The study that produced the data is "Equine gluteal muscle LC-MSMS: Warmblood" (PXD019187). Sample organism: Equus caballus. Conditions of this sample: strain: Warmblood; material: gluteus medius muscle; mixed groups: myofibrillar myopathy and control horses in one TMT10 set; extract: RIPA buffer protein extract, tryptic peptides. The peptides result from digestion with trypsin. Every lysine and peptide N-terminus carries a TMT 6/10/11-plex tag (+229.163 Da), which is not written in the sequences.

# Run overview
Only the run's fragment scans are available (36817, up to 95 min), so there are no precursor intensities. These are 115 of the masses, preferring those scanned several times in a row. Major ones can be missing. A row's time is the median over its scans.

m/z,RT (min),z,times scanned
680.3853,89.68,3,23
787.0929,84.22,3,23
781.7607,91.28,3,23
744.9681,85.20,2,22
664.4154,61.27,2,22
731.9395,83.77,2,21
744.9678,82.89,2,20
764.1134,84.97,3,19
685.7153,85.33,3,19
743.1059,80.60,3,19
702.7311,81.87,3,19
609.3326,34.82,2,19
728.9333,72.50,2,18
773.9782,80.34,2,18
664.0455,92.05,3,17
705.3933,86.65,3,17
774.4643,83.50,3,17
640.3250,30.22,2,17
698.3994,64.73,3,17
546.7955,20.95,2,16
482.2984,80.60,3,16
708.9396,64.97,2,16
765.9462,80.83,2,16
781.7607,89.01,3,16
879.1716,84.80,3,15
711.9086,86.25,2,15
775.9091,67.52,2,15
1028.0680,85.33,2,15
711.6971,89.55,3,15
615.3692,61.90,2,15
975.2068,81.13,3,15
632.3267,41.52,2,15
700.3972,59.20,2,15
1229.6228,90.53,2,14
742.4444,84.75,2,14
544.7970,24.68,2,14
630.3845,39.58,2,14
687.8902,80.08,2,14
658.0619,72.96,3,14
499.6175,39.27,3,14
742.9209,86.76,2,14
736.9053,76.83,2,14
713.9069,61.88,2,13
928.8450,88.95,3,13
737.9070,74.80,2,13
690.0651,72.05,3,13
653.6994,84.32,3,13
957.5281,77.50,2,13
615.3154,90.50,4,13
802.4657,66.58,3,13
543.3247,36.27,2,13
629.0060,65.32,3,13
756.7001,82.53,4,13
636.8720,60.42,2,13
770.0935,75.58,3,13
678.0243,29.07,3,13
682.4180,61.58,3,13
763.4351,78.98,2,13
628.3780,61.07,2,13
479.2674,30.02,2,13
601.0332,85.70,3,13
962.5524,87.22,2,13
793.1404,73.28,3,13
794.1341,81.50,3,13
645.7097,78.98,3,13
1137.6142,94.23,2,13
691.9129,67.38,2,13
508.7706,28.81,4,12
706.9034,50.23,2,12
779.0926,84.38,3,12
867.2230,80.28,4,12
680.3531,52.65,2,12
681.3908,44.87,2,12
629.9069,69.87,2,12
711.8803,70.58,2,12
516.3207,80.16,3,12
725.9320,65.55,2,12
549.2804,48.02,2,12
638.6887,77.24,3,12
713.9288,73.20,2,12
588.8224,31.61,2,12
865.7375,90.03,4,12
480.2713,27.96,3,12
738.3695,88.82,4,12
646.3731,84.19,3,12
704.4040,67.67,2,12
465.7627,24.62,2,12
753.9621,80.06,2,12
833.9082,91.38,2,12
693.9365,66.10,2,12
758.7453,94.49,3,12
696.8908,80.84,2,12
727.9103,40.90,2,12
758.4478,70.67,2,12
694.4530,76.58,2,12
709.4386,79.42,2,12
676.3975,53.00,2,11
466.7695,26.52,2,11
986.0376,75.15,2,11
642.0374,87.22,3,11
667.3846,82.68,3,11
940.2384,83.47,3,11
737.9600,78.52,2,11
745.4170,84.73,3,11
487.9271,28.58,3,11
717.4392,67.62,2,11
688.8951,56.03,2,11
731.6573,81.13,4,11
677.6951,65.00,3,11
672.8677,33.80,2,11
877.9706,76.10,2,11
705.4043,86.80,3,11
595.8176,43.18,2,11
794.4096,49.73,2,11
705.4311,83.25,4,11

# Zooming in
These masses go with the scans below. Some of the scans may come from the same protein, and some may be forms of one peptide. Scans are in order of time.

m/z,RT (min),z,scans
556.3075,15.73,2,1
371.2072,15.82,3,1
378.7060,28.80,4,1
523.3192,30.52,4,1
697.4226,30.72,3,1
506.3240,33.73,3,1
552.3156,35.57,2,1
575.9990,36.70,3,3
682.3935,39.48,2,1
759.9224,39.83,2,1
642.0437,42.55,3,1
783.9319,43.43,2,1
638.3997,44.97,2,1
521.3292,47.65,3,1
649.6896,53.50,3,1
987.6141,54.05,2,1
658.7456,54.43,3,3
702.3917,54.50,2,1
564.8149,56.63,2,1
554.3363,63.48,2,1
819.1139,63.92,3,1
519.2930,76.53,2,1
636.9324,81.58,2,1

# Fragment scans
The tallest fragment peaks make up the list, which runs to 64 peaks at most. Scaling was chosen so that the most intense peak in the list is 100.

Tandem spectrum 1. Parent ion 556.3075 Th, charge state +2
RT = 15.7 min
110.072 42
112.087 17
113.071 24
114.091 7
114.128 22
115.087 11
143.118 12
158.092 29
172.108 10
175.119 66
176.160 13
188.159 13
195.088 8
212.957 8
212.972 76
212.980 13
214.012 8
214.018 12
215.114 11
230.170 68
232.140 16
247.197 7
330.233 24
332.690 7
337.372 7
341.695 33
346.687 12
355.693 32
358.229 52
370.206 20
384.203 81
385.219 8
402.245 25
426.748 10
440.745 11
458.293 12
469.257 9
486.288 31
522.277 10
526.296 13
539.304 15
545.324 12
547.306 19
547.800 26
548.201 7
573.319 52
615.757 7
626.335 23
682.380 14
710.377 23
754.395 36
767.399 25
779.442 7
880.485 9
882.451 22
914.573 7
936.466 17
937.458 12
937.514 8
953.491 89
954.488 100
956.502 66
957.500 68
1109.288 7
Labelled peaks:
y1 +R: 175.12
y2 +G: 232.14
y4 +GL: 402.25
y5 +H: 539.30
y6 +S: 626.34
y7 +Q: 754.40
b1 +Q: 358.23
b2 +Q: 486.29
b3 +S: 573.32
b4 +H: 710.38
b4++: 355.69
b5 +G: 767.40
b5++: 384.20
b6 +L: 880.49
b6++: 440.75
b7++ +G: 469.26
y1-NH3: 158.09
y2-NH3: 215.11
y4-NH3: 385.22
y5-NH3: 522.28
b4-H2O++: 346.69
a1: 330.23
a2: 458.29
a3: 545.32
a4: 682.38
prec-H2O++: 547.31
prec-NH3++: 547.80
internal HG: 195.09
H immonium: 110.07
R-NH3 immonium: 112.09
cleaved tag: 230.17
Candidates, best first:
  QQSHGLGR, confident
Source protein: Solute carrier family 25 member 12 (SLC25A12, F6Z6J3)

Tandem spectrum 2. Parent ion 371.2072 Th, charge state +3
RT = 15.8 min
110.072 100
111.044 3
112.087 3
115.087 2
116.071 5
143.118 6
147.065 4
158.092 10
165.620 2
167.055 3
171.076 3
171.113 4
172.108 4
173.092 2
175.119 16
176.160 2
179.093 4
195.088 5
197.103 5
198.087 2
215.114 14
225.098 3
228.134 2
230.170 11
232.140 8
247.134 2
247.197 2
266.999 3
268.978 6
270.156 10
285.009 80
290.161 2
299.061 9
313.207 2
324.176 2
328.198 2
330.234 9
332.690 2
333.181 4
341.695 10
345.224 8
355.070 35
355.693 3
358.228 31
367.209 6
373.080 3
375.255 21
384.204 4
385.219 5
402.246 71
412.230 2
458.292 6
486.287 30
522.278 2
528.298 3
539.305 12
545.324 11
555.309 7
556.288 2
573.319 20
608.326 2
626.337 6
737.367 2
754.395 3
Same neutral mass as scan 1, at another charge and at about the same time. Recurring here: that scan's b4++, b5++, y1, y2, y4, y5, y6 and y7.
Labelled peaks:
y1 +R: 175.12
y2 +G: 232.14
y3 +L: 345.22
y4 +G: 402.25
y5 +H: 539.31
y5++: 270.16
y6 +S: 626.34
y7 +Q: 754.40
b1 +Q: 358.23
b2 +Q: 486.29
b3 +S: 573.32
b4++ +H: 355.69
b5++ +G: 384.20
y1-NH3: 158.09
y2-NH3: 215.11
y3-NH3: 328.20
y4-NH3: 385.22
y5-NH3: 522.28
y6-H2O: 608.33
y7-NH3: 737.37
b3-H2O: 555.31
b3-NH3: 556.29
a1: 330.23
a2: 458.29
a3: 545.32
internal GL-CO: 143.12
internal GL: 171.11
internal HG: 195.09
internal SH-CO: 197.10
internal SH: 225.10
internal GLG: 228.13
H immonium: 110.07
R-NH3 immonium: 112.09
cleaved tag: 230.17
Candidates, best first:
  QQSHGLGR, confident
Source protein: Solute carrier family 25 member 12 (SLC25A12, F6Z6J3)

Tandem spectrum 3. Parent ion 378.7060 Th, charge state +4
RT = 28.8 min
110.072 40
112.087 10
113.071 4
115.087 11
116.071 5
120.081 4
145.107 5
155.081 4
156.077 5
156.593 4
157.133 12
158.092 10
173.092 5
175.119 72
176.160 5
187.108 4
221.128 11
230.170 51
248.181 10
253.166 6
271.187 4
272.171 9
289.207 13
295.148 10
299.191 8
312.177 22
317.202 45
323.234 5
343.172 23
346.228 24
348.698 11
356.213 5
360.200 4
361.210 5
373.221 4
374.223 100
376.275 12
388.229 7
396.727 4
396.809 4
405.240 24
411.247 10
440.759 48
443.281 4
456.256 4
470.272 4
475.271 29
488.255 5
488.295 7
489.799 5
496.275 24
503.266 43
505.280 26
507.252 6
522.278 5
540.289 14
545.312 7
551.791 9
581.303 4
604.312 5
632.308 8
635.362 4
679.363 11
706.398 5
Labelled peaks:
y1 +R: 175.12
y2 +H: 312.18
y2++: 156.59
y3 +V: 411.25
y4 +E: 540.29
y5++ +R: 348.70
y6++ +I: 405.24
y7++ +A: 440.76
y8++ +E: 505.28
b1 +S: 317.20
b2 +G: 374.22
b3 +E: 503.27
b4 +E: 632.31
y1-NH3: 158.09
y2-NH3: 295.15
y4-H2O: 522.28
y5-NH3: 679.36
y6-NH3++: 396.73
y8-H2O++: 496.28
b2-H2O: 356.21
a1: 289.21
a2: 346.23
a3: 475.27
a4: 604.31
internal EAIR: 470.27
H immonium: 110.07
R-NH3 immonium: 112.09
cleaved tag: 230.17
Candidates, best first:
  SGEEAIREVHR, confident
Source protein: Tubulin polymerization promoting protein (TPPP, A0A9L0RJA0)

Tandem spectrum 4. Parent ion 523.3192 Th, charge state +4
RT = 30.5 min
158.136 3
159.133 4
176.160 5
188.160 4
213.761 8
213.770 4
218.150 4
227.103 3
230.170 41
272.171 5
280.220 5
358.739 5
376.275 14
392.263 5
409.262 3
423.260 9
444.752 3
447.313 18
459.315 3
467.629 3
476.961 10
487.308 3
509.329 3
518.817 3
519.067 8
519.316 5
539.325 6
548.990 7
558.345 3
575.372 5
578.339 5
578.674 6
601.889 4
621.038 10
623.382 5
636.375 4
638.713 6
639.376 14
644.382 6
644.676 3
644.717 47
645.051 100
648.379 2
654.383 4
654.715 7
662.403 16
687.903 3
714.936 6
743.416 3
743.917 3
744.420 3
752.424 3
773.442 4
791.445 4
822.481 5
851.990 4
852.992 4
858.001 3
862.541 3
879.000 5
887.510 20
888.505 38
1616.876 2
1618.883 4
Labelled peaks:
y1 +K: 376.28
y2 +A: 447.31
y3 +Q: 575.37
y4 +S: 662.40
y5 +E: 791.45
y6 +P: 888.51
y6++: 444.75
y7++ +K: 623.38
y8++ +E: 687.90
y9++ +E: 752.42
b2++ +KE: 358.74
b3++ +E: 423.26
b4++ +K: 601.89
b6++ +PE: 714.94
b6+++: 476.96
b8++ +SQ: 822.48
b9++ +A: 858.00
y3-NH3: 558.35
y5-H2O: 773.44
y9-H2O++: 743.42
y9-NH3++: 743.92
prec-H2O++++: 518.82
prec-NH3++++: 519.07
cleaved tag: 230.17
prec-NH3++++ M+1: 519.32
y9-NH3++ M+1: 744.42
Candidates, best first:
  KEEKPESQAK, confident
Source protein: Triadin (TRDN, A0A9L0SGU7)

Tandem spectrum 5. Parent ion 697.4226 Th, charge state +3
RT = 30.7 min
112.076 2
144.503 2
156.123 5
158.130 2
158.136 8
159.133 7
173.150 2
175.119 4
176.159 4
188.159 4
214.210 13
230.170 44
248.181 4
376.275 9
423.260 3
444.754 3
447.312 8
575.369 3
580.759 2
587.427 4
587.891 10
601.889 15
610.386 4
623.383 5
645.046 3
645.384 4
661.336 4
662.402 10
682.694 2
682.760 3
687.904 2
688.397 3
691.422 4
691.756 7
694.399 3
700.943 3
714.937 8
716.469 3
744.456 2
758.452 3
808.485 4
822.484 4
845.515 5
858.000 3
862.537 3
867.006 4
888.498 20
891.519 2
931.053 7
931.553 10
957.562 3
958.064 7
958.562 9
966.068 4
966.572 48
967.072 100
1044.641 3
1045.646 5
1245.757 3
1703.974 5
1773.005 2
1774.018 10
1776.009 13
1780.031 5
Same neutral mass as scan 4, in a different charge state and at about the same time. Shared peaks include that scan's y1, y2, y3, y4, y6, y6++, y7++ and y8++.
Labelled peaks:
y1 +K: 376.28
y2 +A: 447.31
y3 +Q: 575.37
y4 +S: 662.40
y6 +PE: 888.50
y6++: 444.75
y7 +K: 1245.76
y7++: 623.38
y8++ +E: 687.90
b1 +K: 587.43
b2 +E: 716.47
b3 +E: 845.52
b3++: 423.26
b4++ +K: 601.89
b6++ +PE: 714.94
b7++ +S: 758.45
b8++ +Q: 822.48
b9++ +A: 858.00
prec-H2O+++: 691.42
prec-NH3+++: 691.76
prec++: 1045.65
cleaved tag: 230.17
y8++ M+1: 688.40
Candidates, best first:
  KEEKPESQAK, confident
Source protein: Triadin (TRDN, A0A9L0SGU7)

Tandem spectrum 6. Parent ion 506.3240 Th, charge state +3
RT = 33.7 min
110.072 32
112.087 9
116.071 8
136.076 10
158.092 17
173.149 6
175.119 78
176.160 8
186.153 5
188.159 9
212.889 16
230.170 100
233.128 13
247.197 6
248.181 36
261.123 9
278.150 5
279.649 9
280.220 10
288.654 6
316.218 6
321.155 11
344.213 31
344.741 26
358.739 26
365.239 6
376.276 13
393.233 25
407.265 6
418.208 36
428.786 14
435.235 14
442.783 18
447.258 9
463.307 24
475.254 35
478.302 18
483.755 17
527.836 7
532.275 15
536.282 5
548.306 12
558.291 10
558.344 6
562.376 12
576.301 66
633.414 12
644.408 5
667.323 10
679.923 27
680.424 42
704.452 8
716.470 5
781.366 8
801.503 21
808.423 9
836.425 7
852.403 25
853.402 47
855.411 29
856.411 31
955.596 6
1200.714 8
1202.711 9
Labelled peaks:
y1 +K: 376.28
y2 +S: 463.31
y3 +V: 562.38
y4 +A: 633.41
y5 +A: 704.45
y6 +P: 801.50
b2 +KE: 716.47
b2++: 358.74
b3++ +P: 407.27
b4++ +A: 442.78
b5 +A: 955.60
b5++: 478.30
b6++ +V: 527.84
y5-NH3++: 344.21
cleaved tag: 230.17
Candidates, best first:
  KEPAAVSK, confident
Source protein: Triadin (TRDN, A0A9L0SGU7)

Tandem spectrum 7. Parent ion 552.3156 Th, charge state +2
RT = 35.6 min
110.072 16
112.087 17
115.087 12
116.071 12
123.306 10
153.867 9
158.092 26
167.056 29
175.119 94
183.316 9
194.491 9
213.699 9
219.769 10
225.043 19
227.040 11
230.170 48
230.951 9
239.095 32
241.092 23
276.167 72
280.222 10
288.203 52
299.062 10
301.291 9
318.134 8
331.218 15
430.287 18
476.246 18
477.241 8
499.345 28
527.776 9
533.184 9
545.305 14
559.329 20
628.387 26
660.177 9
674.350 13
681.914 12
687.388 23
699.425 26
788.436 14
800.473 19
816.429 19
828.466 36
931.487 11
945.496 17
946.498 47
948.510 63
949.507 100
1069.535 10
Labelled peaks:
y1 +R: 175.12
y2 +I: 288.20
y4 +QE: 545.31
y5 +E: 674.35
b1 +T: 331.22
b2 +V: 430.29
b3 +E: 559.33
b4 +Q: 687.39
b5 +E: 816.43
y1-NH3: 158.09
a5: 788.44
R-NH3 immonium: 112.09
cleaved tag: 230.17
Candidates, best first:
  TVEQEIR, confident
Source protein: Triadin (TRDN, A0A9L0SGU7)

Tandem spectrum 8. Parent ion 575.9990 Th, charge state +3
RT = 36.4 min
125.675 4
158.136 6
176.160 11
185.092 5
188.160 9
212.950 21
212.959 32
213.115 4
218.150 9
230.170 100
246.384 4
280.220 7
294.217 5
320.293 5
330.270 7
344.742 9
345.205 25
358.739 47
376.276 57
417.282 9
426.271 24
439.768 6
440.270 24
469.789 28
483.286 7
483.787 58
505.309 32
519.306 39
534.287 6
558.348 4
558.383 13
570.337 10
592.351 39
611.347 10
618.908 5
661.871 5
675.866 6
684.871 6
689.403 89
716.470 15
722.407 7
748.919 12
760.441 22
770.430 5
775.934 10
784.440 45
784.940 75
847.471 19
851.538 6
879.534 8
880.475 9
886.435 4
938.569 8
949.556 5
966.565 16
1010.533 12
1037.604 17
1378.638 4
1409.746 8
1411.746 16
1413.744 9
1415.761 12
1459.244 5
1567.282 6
Labelled peaks:
y1 +K: 376.28
y3 +SE: 592.35
y4 +P: 689.40
y4++: 345.21
y5 +A: 760.44
y6 +S: 847.47
y7 +Y: 1010.53
b1++ +K: 294.22
b2 +E: 716.47
b2++: 358.74
b3 +Y: 879.53
b3++: 440.27
b4 +S: 966.57
b4++: 483.79
b5 +A: 1037.60
b5++: 519.31
b7++ +PS: 611.35
b8++ +E: 675.87
a3: 851.54
a4: 938.57
internal PS: 185.09
cleaved tag: 230.17
Candidates, best first:
  KEYSAPSEK, confident
Source protein: Triadin (TRDN, A0A9L0SGU7)

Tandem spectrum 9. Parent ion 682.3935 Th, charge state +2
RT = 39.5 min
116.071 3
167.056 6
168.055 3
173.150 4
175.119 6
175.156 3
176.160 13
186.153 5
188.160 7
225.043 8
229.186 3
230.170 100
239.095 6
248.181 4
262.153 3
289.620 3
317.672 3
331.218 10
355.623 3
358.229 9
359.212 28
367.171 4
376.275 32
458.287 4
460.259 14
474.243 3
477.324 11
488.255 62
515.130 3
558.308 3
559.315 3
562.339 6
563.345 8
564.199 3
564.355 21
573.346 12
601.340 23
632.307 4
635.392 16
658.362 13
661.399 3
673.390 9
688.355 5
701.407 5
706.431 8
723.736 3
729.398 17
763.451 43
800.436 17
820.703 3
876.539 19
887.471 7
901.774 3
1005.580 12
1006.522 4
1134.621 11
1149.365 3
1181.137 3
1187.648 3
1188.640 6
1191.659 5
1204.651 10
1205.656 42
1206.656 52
Labelled peaks:
y1 +K: 376.28
y2 +T: 477.32
y3 +S: 564.36
y4 +A: 635.39
y5 +A: 706.43
y6 +G: 763.45
y7 +I: 876.54
y8 +E: 1005.58
b1 +E: 359.21
b2 +E: 488.26
b3 +I: 601.34
b4 +G: 658.36
b5 +A: 729.40
b6 +A: 800.44
b7 +S: 887.47
a1: 331.22
a2: 460.26
a3: 573.35
a5: 701.41
prec-H2O++: 673.39
cleaved tag: 230.17
Candidates, best first:
  EEIGAASTK, confident
Source protein: Triadin (TRDN, A0A9L0SGU7)

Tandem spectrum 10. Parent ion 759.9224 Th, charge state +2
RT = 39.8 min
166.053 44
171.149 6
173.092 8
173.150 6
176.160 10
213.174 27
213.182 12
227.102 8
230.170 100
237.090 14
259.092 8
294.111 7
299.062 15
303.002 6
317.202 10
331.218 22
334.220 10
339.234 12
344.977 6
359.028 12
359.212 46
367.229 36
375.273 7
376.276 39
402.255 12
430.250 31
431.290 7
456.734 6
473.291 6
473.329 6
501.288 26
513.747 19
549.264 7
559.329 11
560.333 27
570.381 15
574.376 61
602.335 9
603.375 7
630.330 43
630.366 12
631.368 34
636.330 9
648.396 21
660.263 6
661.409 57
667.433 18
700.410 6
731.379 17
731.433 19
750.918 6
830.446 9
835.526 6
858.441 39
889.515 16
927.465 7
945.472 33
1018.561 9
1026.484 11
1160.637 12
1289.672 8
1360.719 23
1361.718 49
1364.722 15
Labelled peaks:
y1 +K: 376.28
y3 +PT: 574.38
y4 +S: 661.41
y6 +EV: 889.52
y7 +E: 1018.56
y9 +AA: 1160.64
b1 +E: 359.21
b2 +A: 430.25
b3 +A: 501.29
b4 +E: 630.33
b6 +EV: 858.44
b7 +S: 945.47
b7-H2O: 927.47
a1: 331.22
a2: 402.26
a3: 473.29
a4: 602.34
a6: 830.45
prec-H2O++: 750.92
cleaved tag: 230.17
Candidates, best first:
  EAAEEVSPTK, confident
Source protein: Triadin (TRDN, A0A9L0SGU7)

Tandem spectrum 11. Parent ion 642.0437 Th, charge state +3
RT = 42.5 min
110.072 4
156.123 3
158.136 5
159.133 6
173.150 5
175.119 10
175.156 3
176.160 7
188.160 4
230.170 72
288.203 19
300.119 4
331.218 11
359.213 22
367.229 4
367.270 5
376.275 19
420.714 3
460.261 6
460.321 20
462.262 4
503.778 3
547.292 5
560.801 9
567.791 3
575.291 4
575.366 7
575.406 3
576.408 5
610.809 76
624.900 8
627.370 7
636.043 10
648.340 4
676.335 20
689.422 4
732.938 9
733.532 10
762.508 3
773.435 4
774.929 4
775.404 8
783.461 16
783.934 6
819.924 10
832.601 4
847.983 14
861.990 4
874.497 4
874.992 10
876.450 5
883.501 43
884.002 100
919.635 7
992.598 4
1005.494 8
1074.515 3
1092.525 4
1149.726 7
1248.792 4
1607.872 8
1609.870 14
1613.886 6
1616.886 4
Labelled peaks:
y1 +K: 376.28
y2 +K: 733.53
y2++: 367.27
y3 +V: 832.60
y4 +S: 919.64
y4++: 460.32
y6 +TE: 1149.73
y6++: 575.37
y7 +V: 1248.79
y7++: 624.90
y8++ +E: 689.42
y9++ +S: 732.94
y10++ +T: 783.46
b1 +E: 359.21
b2 +T: 460.26
b3 +S: 547.29
b4 +E: 676.34
b5 +V: 775.40
b6 +T: 876.45
b7 +E: 1005.49
b8 +S: 1092.53
b10++ +VK: 774.93
b8-H2O: 1074.52
a1: 331.22
a4: 648.34
prec-H2O+++: 636.04
cleaved tag: 230.17
Candidates, best first:
  ETSEVTESVKK, confident
Source protein: Triadin (TRDN, A0A9L0SGU7)

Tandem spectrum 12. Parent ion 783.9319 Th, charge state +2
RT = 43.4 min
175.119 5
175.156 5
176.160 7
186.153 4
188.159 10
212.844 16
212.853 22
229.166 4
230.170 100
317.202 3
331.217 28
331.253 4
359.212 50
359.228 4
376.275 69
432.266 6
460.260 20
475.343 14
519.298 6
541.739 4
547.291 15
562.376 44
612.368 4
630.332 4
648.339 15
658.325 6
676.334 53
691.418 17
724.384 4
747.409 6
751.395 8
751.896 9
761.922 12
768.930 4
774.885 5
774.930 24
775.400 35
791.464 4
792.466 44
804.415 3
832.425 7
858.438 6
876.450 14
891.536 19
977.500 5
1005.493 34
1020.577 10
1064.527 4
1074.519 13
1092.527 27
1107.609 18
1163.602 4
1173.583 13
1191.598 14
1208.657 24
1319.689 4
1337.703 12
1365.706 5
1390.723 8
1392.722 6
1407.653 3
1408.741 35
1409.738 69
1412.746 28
Relative to scan 11, the neutral mass is about 357.26 Da lighter. Recurring here: scan 11's b2, b3, b4, b5, b6, b7, b8 and y1. Shifted by that mass: scan 11's y3 to 475.34 (y2 here), y4 to 562.38 (y3 here), y6 to 792.47 (y5 here), y7 to 891.54 (y6 here).
Labelled peaks:
y1 +K: 376.28
y2 +V: 475.34
y3 +S: 562.38
y4 +E: 691.42
y5 +T: 792.47
y6 +V: 891.54
y7 +E: 1020.58
y8 +S: 1107.61
y9 +T: 1208.66
b1 +E: 359.21
b2 +T: 460.26
b3 +S: 547.29
b4 +E: 676.33
b5 +V: 775.40
b6 +T: 876.45
b7 +E: 1005.49
b8 +S: 1092.53
b9 +V: 1191.60
b4-H2O: 658.33
b6-H2O: 858.44
b8-H2O: 1074.52
b9-H2O: 1173.58
a1: 331.22
a2: 432.27
a3: 519.30
a4: 648.34
a5: 747.41
a7: 977.50
a8: 1064.53
a9: 1163.60
prec-H2O++: 774.93
cleaved tag: 230.17
Candidates, best first:
  ETSEVTESVK, confident
Source protein: Triadin (TRDN, A0A9L0SGU7)

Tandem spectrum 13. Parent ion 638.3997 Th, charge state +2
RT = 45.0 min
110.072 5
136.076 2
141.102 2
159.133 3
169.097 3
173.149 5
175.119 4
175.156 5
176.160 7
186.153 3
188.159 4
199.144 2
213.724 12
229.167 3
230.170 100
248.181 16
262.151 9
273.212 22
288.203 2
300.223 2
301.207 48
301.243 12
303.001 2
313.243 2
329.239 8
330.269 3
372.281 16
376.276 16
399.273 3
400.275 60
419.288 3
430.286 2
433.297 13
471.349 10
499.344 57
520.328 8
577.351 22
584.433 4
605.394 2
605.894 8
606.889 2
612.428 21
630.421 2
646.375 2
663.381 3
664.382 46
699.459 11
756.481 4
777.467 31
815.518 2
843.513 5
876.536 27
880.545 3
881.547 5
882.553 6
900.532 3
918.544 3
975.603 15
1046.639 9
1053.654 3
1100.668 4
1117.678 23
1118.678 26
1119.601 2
Labelled peaks:
y1 +K: 376.28
y2 +G: 433.30
y3 +S: 520.33
y4 +G: 577.35
y5 +S: 664.38
y6 +I: 777.47
y7 +V: 876.54
y8 +V: 975.60
b1 +A: 301.21
b2 +V: 400.28
b3 +V: 499.34
b4 +I: 612.43
b5 +S: 699.46
b6 +G: 756.48
b7 +S: 843.51
b8 +G: 900.53
y5-H2O: 646.38
a1: 273.21
a2: 372.28
a3: 471.35
a4: 584.43
a7: 815.52
internal VV: 199.14
cleaved tag: 230.17
Candidates, best first:
  AVVISGSGK, confident
Source protein: Delta(3,5)-Delta(2,4)-dienoyl-CoA isomerase, mitochondrial (ECH1, F6S8M6)

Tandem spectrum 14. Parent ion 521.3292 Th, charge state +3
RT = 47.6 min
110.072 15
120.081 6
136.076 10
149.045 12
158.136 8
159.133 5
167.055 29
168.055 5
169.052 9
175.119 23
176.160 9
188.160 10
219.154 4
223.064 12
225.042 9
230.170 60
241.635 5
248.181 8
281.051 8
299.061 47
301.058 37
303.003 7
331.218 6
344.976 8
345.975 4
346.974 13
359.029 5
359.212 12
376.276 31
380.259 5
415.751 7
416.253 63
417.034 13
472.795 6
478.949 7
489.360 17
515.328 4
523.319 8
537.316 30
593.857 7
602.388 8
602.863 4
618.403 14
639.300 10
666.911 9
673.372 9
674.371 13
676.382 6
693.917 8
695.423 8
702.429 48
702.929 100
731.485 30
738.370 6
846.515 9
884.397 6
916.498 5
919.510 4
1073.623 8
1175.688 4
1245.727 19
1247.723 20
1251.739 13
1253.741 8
Labelled peaks:
y1 +K: 376.28
y2 +I: 489.36
y3 +E: 618.40
y4 +L: 731.49
y5 +D: 846.52
y6++ +K: 602.39
b1 +E: 359.21
b3++ +KD: 416.25
b4++ +L: 472.80
b5 +E: 1073.62
b5++: 537.32
b6++ +I: 593.86
a1: 331.22
prec-H2O+++: 515.33
cleaved tag: 230.17
Candidates, best first:
  EKDLEIK, confident
Source protein: Triadin (TRDN, A0A9L0SGU7)

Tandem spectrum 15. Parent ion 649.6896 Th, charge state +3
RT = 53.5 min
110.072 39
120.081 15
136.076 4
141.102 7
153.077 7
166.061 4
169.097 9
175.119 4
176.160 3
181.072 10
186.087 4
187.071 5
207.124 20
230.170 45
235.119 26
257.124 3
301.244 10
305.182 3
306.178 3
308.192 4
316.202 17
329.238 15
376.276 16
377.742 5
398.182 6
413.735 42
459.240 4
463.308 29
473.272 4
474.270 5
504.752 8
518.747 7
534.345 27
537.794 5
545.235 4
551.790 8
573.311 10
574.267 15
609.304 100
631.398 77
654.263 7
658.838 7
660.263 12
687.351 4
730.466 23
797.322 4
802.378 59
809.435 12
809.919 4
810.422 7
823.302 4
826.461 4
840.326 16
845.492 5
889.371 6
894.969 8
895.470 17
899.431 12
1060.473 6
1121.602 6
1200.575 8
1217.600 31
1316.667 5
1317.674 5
Labelled peaks:
y1 +K: 376.28
y2 +S: 463.31
y3 +A: 534.35
y4 +P: 631.40
y4++: 316.20
y5 +V: 730.47
y6 +D: 845.49
y8 +FE: 1121.60
y12++: 809.92
b1 +V: 329.24
b5: 826.46
b5++: 413.74
b7++ +FE: 551.79
b8 +D: 1217.60
b8++: 609.30
b9 +V: 1316.67
b9++: 658.84
b5-NH3: 809.44
b8-NH3: 1200.58
a1: 301.24
internal PA-CO: 141.10
internal PA: 169.10
F immonium: 120.08
cleaved tag: 230.17
y12++ M+1: 810.42
b9 M+1: 1317.67
Candidates, best first:
  VPREDFEDVPASK, confident
Source protein: Triadin (TRDN, A0A9L0SGU7)

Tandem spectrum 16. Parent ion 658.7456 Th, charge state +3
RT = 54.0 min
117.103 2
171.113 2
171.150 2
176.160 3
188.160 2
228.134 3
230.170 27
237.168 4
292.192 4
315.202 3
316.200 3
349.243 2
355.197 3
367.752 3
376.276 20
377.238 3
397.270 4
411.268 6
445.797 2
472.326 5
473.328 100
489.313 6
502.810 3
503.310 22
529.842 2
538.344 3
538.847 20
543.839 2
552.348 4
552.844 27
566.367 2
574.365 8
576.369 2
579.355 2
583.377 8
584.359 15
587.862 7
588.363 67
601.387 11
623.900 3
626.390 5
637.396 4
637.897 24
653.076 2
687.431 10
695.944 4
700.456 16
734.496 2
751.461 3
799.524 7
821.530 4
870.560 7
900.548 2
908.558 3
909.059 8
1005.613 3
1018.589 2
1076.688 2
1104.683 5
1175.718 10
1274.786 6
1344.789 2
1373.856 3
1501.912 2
Labelled peaks:
y1 +K: 376.28
y2 +P: 473.33
y2++: 237.17
y3 +Q: 601.39
y4 +V: 700.46
y5 +V: 799.52
y6 +A: 870.56
b1 +F: 377.24
b2 +K: 734.50
b2++: 367.75
b3 +S: 821.53
b3++: 411.27
b5 +PS: 1005.61
b5++: 503.31
b6 +V: 1104.68
b6++: 552.84
b7 +A: 1175.72
b7++: 588.36
b8 +V: 1274.79
b8++: 637.90
b9 +V: 1373.86
b9++: 687.43
b10 +Q: 1501.91
b10++: 751.46
y3-H2O: 583.38
y3-NH3: 584.36
b6-H2O++: 543.84
b7-H2O++: 579.36
a1: 349.24
a6: 1076.69
prec-NH3+++: 653.08
internal VA: 171.11
internal VQ: 228.13
internal PSVA: 355.20
cleaved tag: 230.17
Candidates, best first:
  FKSPSVAVVQPK, confident
Source protein: Solute carrier family 25 member 12 (SLC25A12, F6Z6J3)

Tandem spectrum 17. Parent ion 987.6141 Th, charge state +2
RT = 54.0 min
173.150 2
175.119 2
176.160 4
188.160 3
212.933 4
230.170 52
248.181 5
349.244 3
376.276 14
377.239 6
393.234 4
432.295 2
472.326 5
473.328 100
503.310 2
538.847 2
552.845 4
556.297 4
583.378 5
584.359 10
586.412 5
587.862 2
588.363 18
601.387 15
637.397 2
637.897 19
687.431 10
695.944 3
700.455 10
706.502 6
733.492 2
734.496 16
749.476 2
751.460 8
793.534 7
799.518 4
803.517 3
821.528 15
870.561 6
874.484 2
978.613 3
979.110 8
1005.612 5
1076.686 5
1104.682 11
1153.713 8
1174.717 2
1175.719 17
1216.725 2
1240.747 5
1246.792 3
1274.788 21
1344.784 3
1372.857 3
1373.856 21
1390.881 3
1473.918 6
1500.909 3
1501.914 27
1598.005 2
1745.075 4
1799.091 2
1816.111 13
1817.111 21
Same neutral mass as scan 16, in a different charge state and at about the same time. The peaks in common include that scan's b10, b10++, y1, y2, y3, y4, y5 and y6.
Labelled peaks:
y1 +K: 376.28
y2 +P: 473.33
y3 +Q: 601.39
y4 +V: 700.46
y5 +V: 799.52
y6 +A: 870.56
y9 +PSV: 1153.71
y10 +S: 1240.75
y11 +K: 1598.01
b1 +F: 377.24
b2 +K: 734.50
b3 +S: 821.53
b5 +PS: 1005.61
b6 +V: 1104.68
b6++: 552.85
b7 +A: 1175.72
b7++: 588.36
b8 +V: 1274.79
b8++: 637.90
b9 +V: 1373.86
b9++: 687.43
b10 +Q: 1501.91
b10++: 751.46
y3-H2O: 583.38
y3-NH3: 584.36
b3-H2O: 803.52
a1: 349.24
a2: 706.50
a3: 793.53
a6: 1076.69
a8: 1246.79
a10: 1473.92
prec-H2O++: 978.61
prec-NH3++: 979.11
cleaved tag: 230.17
Candidates, best first:
  FKSPSVAVVQPK, confident
Source protein: Solute carrier family 25 member 12 (SLC25A12, F6Z6J3)

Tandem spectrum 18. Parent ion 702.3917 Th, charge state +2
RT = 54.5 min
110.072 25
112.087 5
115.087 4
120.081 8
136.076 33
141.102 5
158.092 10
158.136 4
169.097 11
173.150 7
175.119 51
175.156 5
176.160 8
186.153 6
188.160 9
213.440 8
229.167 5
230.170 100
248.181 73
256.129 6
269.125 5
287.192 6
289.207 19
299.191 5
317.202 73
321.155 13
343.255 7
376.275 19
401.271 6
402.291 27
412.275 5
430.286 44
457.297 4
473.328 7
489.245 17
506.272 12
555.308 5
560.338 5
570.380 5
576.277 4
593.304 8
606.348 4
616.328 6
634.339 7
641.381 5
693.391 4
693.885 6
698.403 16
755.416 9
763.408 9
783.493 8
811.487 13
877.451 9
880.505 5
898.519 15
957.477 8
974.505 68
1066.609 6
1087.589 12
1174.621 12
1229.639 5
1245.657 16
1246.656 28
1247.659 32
Labelled peaks:
y1 +R: 175.12
y8: 974.51
y9 +L: 1087.59
b1 +S: 317.20
b2 +L: 430.29
y1-NH3: 158.09
y5-H2O: 641.38
y8-NH3: 957.48
b2-H2O: 412.28
a1: 289.21
a2: 402.29
prec-H2O++: 693.39
prec-NH3++: 693.89
R-NH3 immonium: 112.09
cleaved tag: 230.17
Candidates, best first:
  SLEGELQRSR, likely
Source protein: Ciliary rootlet coiled-coil, rootletin (CROCC, A0A3Q2L1U4), if the peptide is right

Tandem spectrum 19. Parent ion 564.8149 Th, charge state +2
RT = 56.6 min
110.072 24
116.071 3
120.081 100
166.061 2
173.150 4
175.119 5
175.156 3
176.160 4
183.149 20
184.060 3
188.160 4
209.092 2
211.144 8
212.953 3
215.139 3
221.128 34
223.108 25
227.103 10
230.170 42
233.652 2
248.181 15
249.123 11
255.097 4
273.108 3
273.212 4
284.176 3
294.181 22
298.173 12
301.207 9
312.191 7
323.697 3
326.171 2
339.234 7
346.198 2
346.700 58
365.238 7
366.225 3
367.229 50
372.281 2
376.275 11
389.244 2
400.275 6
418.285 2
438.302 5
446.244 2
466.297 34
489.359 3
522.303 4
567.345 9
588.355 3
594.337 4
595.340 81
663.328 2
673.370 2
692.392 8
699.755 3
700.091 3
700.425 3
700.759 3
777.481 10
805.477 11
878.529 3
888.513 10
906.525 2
Labelled peaks:
y2 +FG: 223.11
y6: 663.33
b1 +H: 367.23
b2 +V: 466.30
b3 +E: 595.34
b4 +P: 692.39
b4++: 346.70
b5 +L: 805.48
b6 +T: 906.53
b6-H2O: 888.51
a1: 339.23
a2: 438.30
a3: 567.35
a5: 777.48
a6: 878.53
internal PL-CO: 183.15
internal EP-H2O: 209.09
internal PL: 211.14
internal LT: 215.14
internal TF-CO: 221.13
internal EP: 227.10
internal TF: 249.12
internal PLT-H2O: 294.18
internal PLT: 312.19
internal VEP: 326.17
H immonium: 110.07
F immonium: 120.08
cleaved tag: 230.17
Candidates, best first:
  HVEPLTFG, confident
Source protein: Cytochrome c oxidase assembly factor 7 (COA7, A0A9L0TSI8)

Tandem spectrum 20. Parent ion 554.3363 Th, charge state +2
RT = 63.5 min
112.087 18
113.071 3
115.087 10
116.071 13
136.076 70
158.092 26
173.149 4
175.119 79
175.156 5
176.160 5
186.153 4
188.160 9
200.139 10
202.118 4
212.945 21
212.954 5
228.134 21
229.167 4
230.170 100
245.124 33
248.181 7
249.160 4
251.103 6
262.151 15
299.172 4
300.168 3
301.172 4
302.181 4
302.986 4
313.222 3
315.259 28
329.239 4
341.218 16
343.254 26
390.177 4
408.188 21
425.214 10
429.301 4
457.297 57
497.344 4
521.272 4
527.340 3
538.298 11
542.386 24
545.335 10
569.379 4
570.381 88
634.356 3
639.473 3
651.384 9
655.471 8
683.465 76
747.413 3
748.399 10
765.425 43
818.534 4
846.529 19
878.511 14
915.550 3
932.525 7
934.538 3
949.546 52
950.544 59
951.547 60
Labelled peaks:
y1 +R: 175.12
y2 +S: 262.15
y3 +Y: 425.21
y4 +L: 538.30
y5 +L: 651.38
y6 +N: 765.43
b1 +I: 343.25
b2 +N: 457.30
b3 +L: 570.38
b4 +L: 683.47
b5 +Y: 846.53
y1-NH3: 158.09
y2-NH3: 245.12
y3-NH3: 408.19
y4-NH3: 521.27
y5-NH3: 634.36
y6-H2O: 747.41
y6-NH3: 748.40
b6-H2O: 915.55
a1: 315.26
a2: 429.30
a3: 542.39
a4: 655.47
a5: 818.53
prec-H2O++: 545.34
internal NL-CO: 200.14
internal NL: 228.13
internal YS: 251.10
internal NLL: 341.22
R-NH3 immonium: 112.09
Y immonium: 136.08
cleaved tag: 230.17
Candidates, best first:
  INLLYSR, confident
Source protein: Delta(3,5)-Delta(2,4)-dienoyl-CoA isomerase, mitochondrial (ECH1, F6S8M6)

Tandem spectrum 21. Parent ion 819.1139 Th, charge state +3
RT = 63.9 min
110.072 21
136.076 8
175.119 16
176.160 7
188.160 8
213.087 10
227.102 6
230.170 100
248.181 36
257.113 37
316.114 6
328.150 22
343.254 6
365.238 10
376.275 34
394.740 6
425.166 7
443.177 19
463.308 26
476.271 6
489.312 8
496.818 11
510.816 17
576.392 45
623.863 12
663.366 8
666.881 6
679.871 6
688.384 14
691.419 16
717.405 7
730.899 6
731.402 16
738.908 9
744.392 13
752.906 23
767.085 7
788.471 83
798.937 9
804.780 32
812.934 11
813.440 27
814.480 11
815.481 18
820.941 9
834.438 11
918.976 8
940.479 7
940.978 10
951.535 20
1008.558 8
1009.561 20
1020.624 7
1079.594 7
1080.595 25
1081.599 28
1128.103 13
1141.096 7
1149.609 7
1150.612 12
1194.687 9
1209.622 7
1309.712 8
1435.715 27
Labelled peaks:
y1 +K: 376.28
y7: 951.54
y7++: 476.27
y8 +E: 1080.60
y14++: 834.44
b1 +L: 343.25
b6: 788.47
y12-NH3: 1435.72
prec-NH3+++: 813.44
cleaved tag: 230.17
y8 M+1: 1081.60
Candidates, best first:
  LISSASNTSLTAEVNSGFAK, probable
  DQIIFMVGRGYASPDLSK, unlikely
Source protein: Kinesin-like protein (KIF18A, A0A3Q2LBJ5)

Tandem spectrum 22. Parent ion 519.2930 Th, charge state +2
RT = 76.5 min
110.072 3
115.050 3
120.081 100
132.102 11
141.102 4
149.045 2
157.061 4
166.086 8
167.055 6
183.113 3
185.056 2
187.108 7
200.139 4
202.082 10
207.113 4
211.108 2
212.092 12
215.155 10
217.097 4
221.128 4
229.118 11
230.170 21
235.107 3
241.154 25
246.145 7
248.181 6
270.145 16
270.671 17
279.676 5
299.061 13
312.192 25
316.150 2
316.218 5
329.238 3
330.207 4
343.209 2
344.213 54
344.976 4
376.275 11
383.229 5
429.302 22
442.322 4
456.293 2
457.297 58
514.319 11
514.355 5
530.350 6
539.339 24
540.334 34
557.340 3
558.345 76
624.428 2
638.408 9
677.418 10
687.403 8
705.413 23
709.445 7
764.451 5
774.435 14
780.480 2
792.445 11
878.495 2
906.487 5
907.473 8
Labelled peaks:
y1 +L: 132.10
y2 +N: 246.15
b1 +N: 344.21
b2 +I: 457.30
b3 +T: 558.35
b4 +F: 705.41
b5 +S: 792.45
b6 +N: 906.49
y2-NH3: 229.12
y3-NH3: 316.15
b3-H2O: 540.33
b4-H2O: 687.40
b5-H2O: 774.44
a1: 316.22
a2: 429.30
a3: 530.35
a4: 677.42
a5: 764.45
a6: 878.50
internal SN: 202.08
internal FS-CO: 207.11
internal FS-H2O: 217.10
internal FS: 235.11
F immonium: 120.08
cleaved tag: 230.17
Candidates, best first:
  NITFSNL, confident
Source protein: Delta(3,5)-Delta(2,4)-dienoyl-CoA isomerase, mitochondrial (ECH1, F6S8M6)

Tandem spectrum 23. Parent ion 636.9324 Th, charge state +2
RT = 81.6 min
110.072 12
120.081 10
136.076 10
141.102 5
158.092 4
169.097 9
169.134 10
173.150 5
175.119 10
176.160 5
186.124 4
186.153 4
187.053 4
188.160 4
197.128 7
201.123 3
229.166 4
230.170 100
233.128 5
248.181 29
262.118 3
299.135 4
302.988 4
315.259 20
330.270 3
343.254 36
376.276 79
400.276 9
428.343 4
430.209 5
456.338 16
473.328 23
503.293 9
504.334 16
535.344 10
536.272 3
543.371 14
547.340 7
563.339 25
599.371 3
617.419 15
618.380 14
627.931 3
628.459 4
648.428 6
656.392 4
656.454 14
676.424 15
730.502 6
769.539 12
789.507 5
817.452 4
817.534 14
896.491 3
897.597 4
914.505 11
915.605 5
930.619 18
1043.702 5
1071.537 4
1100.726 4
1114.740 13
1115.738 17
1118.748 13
Labelled peaks:
y1 +K: 376.28
y2 +Q: 504.33
y3 +L: 617.42
y4 +L: 730.50
y5 +S: 817.53
y6 +L: 930.62
b1 +L: 343.25
b2 +L: 456.34
b3 +S: 543.37
b4 +L: 656.45
b5 +L: 769.54
b6 +Q: 897.60
a1: 315.26
a2: 428.34
a4: 628.46
prec-H2O++: 627.93
cleaved tag: 230.17
Candidates, best first:
  LLSLLQK, probable
Source protein: Sepiapterin reductase (SPR, F7BPB8)

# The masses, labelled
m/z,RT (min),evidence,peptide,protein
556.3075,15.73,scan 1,QQSHGLGR,SLC25A12
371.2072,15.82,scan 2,QQSHGLGR,SLC25A12
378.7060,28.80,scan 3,SGEEAIREVHR,TPPP
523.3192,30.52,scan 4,KEEKPESQAK,TRDN
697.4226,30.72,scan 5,KEEKPESQAK,TRDN
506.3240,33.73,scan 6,KEPAAVSK,TRDN
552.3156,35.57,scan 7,TVEQEIR,TRDN
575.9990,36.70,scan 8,KEYSAPSEK,TRDN
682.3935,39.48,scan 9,EEIGAASTK,TRDN
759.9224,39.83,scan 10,EAAEEVSPTK,TRDN
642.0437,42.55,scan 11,ETSEVTESVKK,TRDN
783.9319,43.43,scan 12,ETSEVTESVK,TRDN
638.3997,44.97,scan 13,AVVISGSGK,ECH1
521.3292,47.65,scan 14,EKDLEIK,TRDN
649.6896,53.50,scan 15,VPREDFEDVPASK,TRDN
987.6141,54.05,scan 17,FKSPSVAVVQPK,SLC25A12
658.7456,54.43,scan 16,FKSPSVAVVQPK,SLC25A12
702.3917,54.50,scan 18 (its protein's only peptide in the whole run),SLEGELQRSR (uncertain),"CROCC, if the peptide is right (rests on one peptide)"
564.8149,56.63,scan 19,HVEPLTFG,COA7
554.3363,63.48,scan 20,INLLYSR,ECH1
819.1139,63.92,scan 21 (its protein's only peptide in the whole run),LISSASNTSLTAEVNSGFAK,KIF18A (rests on one peptide)
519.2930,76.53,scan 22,NITFSNL,ECH1
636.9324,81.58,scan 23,LLSLLQK,SPR

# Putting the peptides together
- Scans 1, 2, 16 and 17: 2 peptides of Solute carrier family 25 member 12 (SLC25A12, F6Z6J3). These scans cover residues 324-331 and 674-685 of its 691 residues.
- Scans 4, 5, 6, 7, 8, 9, 10, 11, 12, 14 and 15: 10 peptides of Triadin (TRDN, A0A9L0SGU7). These scans cover residues 250-257, 408-416, 427-435, 449-455, 485-491, 514-523, 599-609, 653-665 and 669-678 of its 727 residues.
- Scans 13, 20 and 22: 3 peptides of Delta(3,5)-Delta(2,4)-dienoyl-CoA isomerase, mitochondrial (ECH1, F6S8M6). These scans cover residues 61-69, 234-240 and 279-285 of its 285 residues.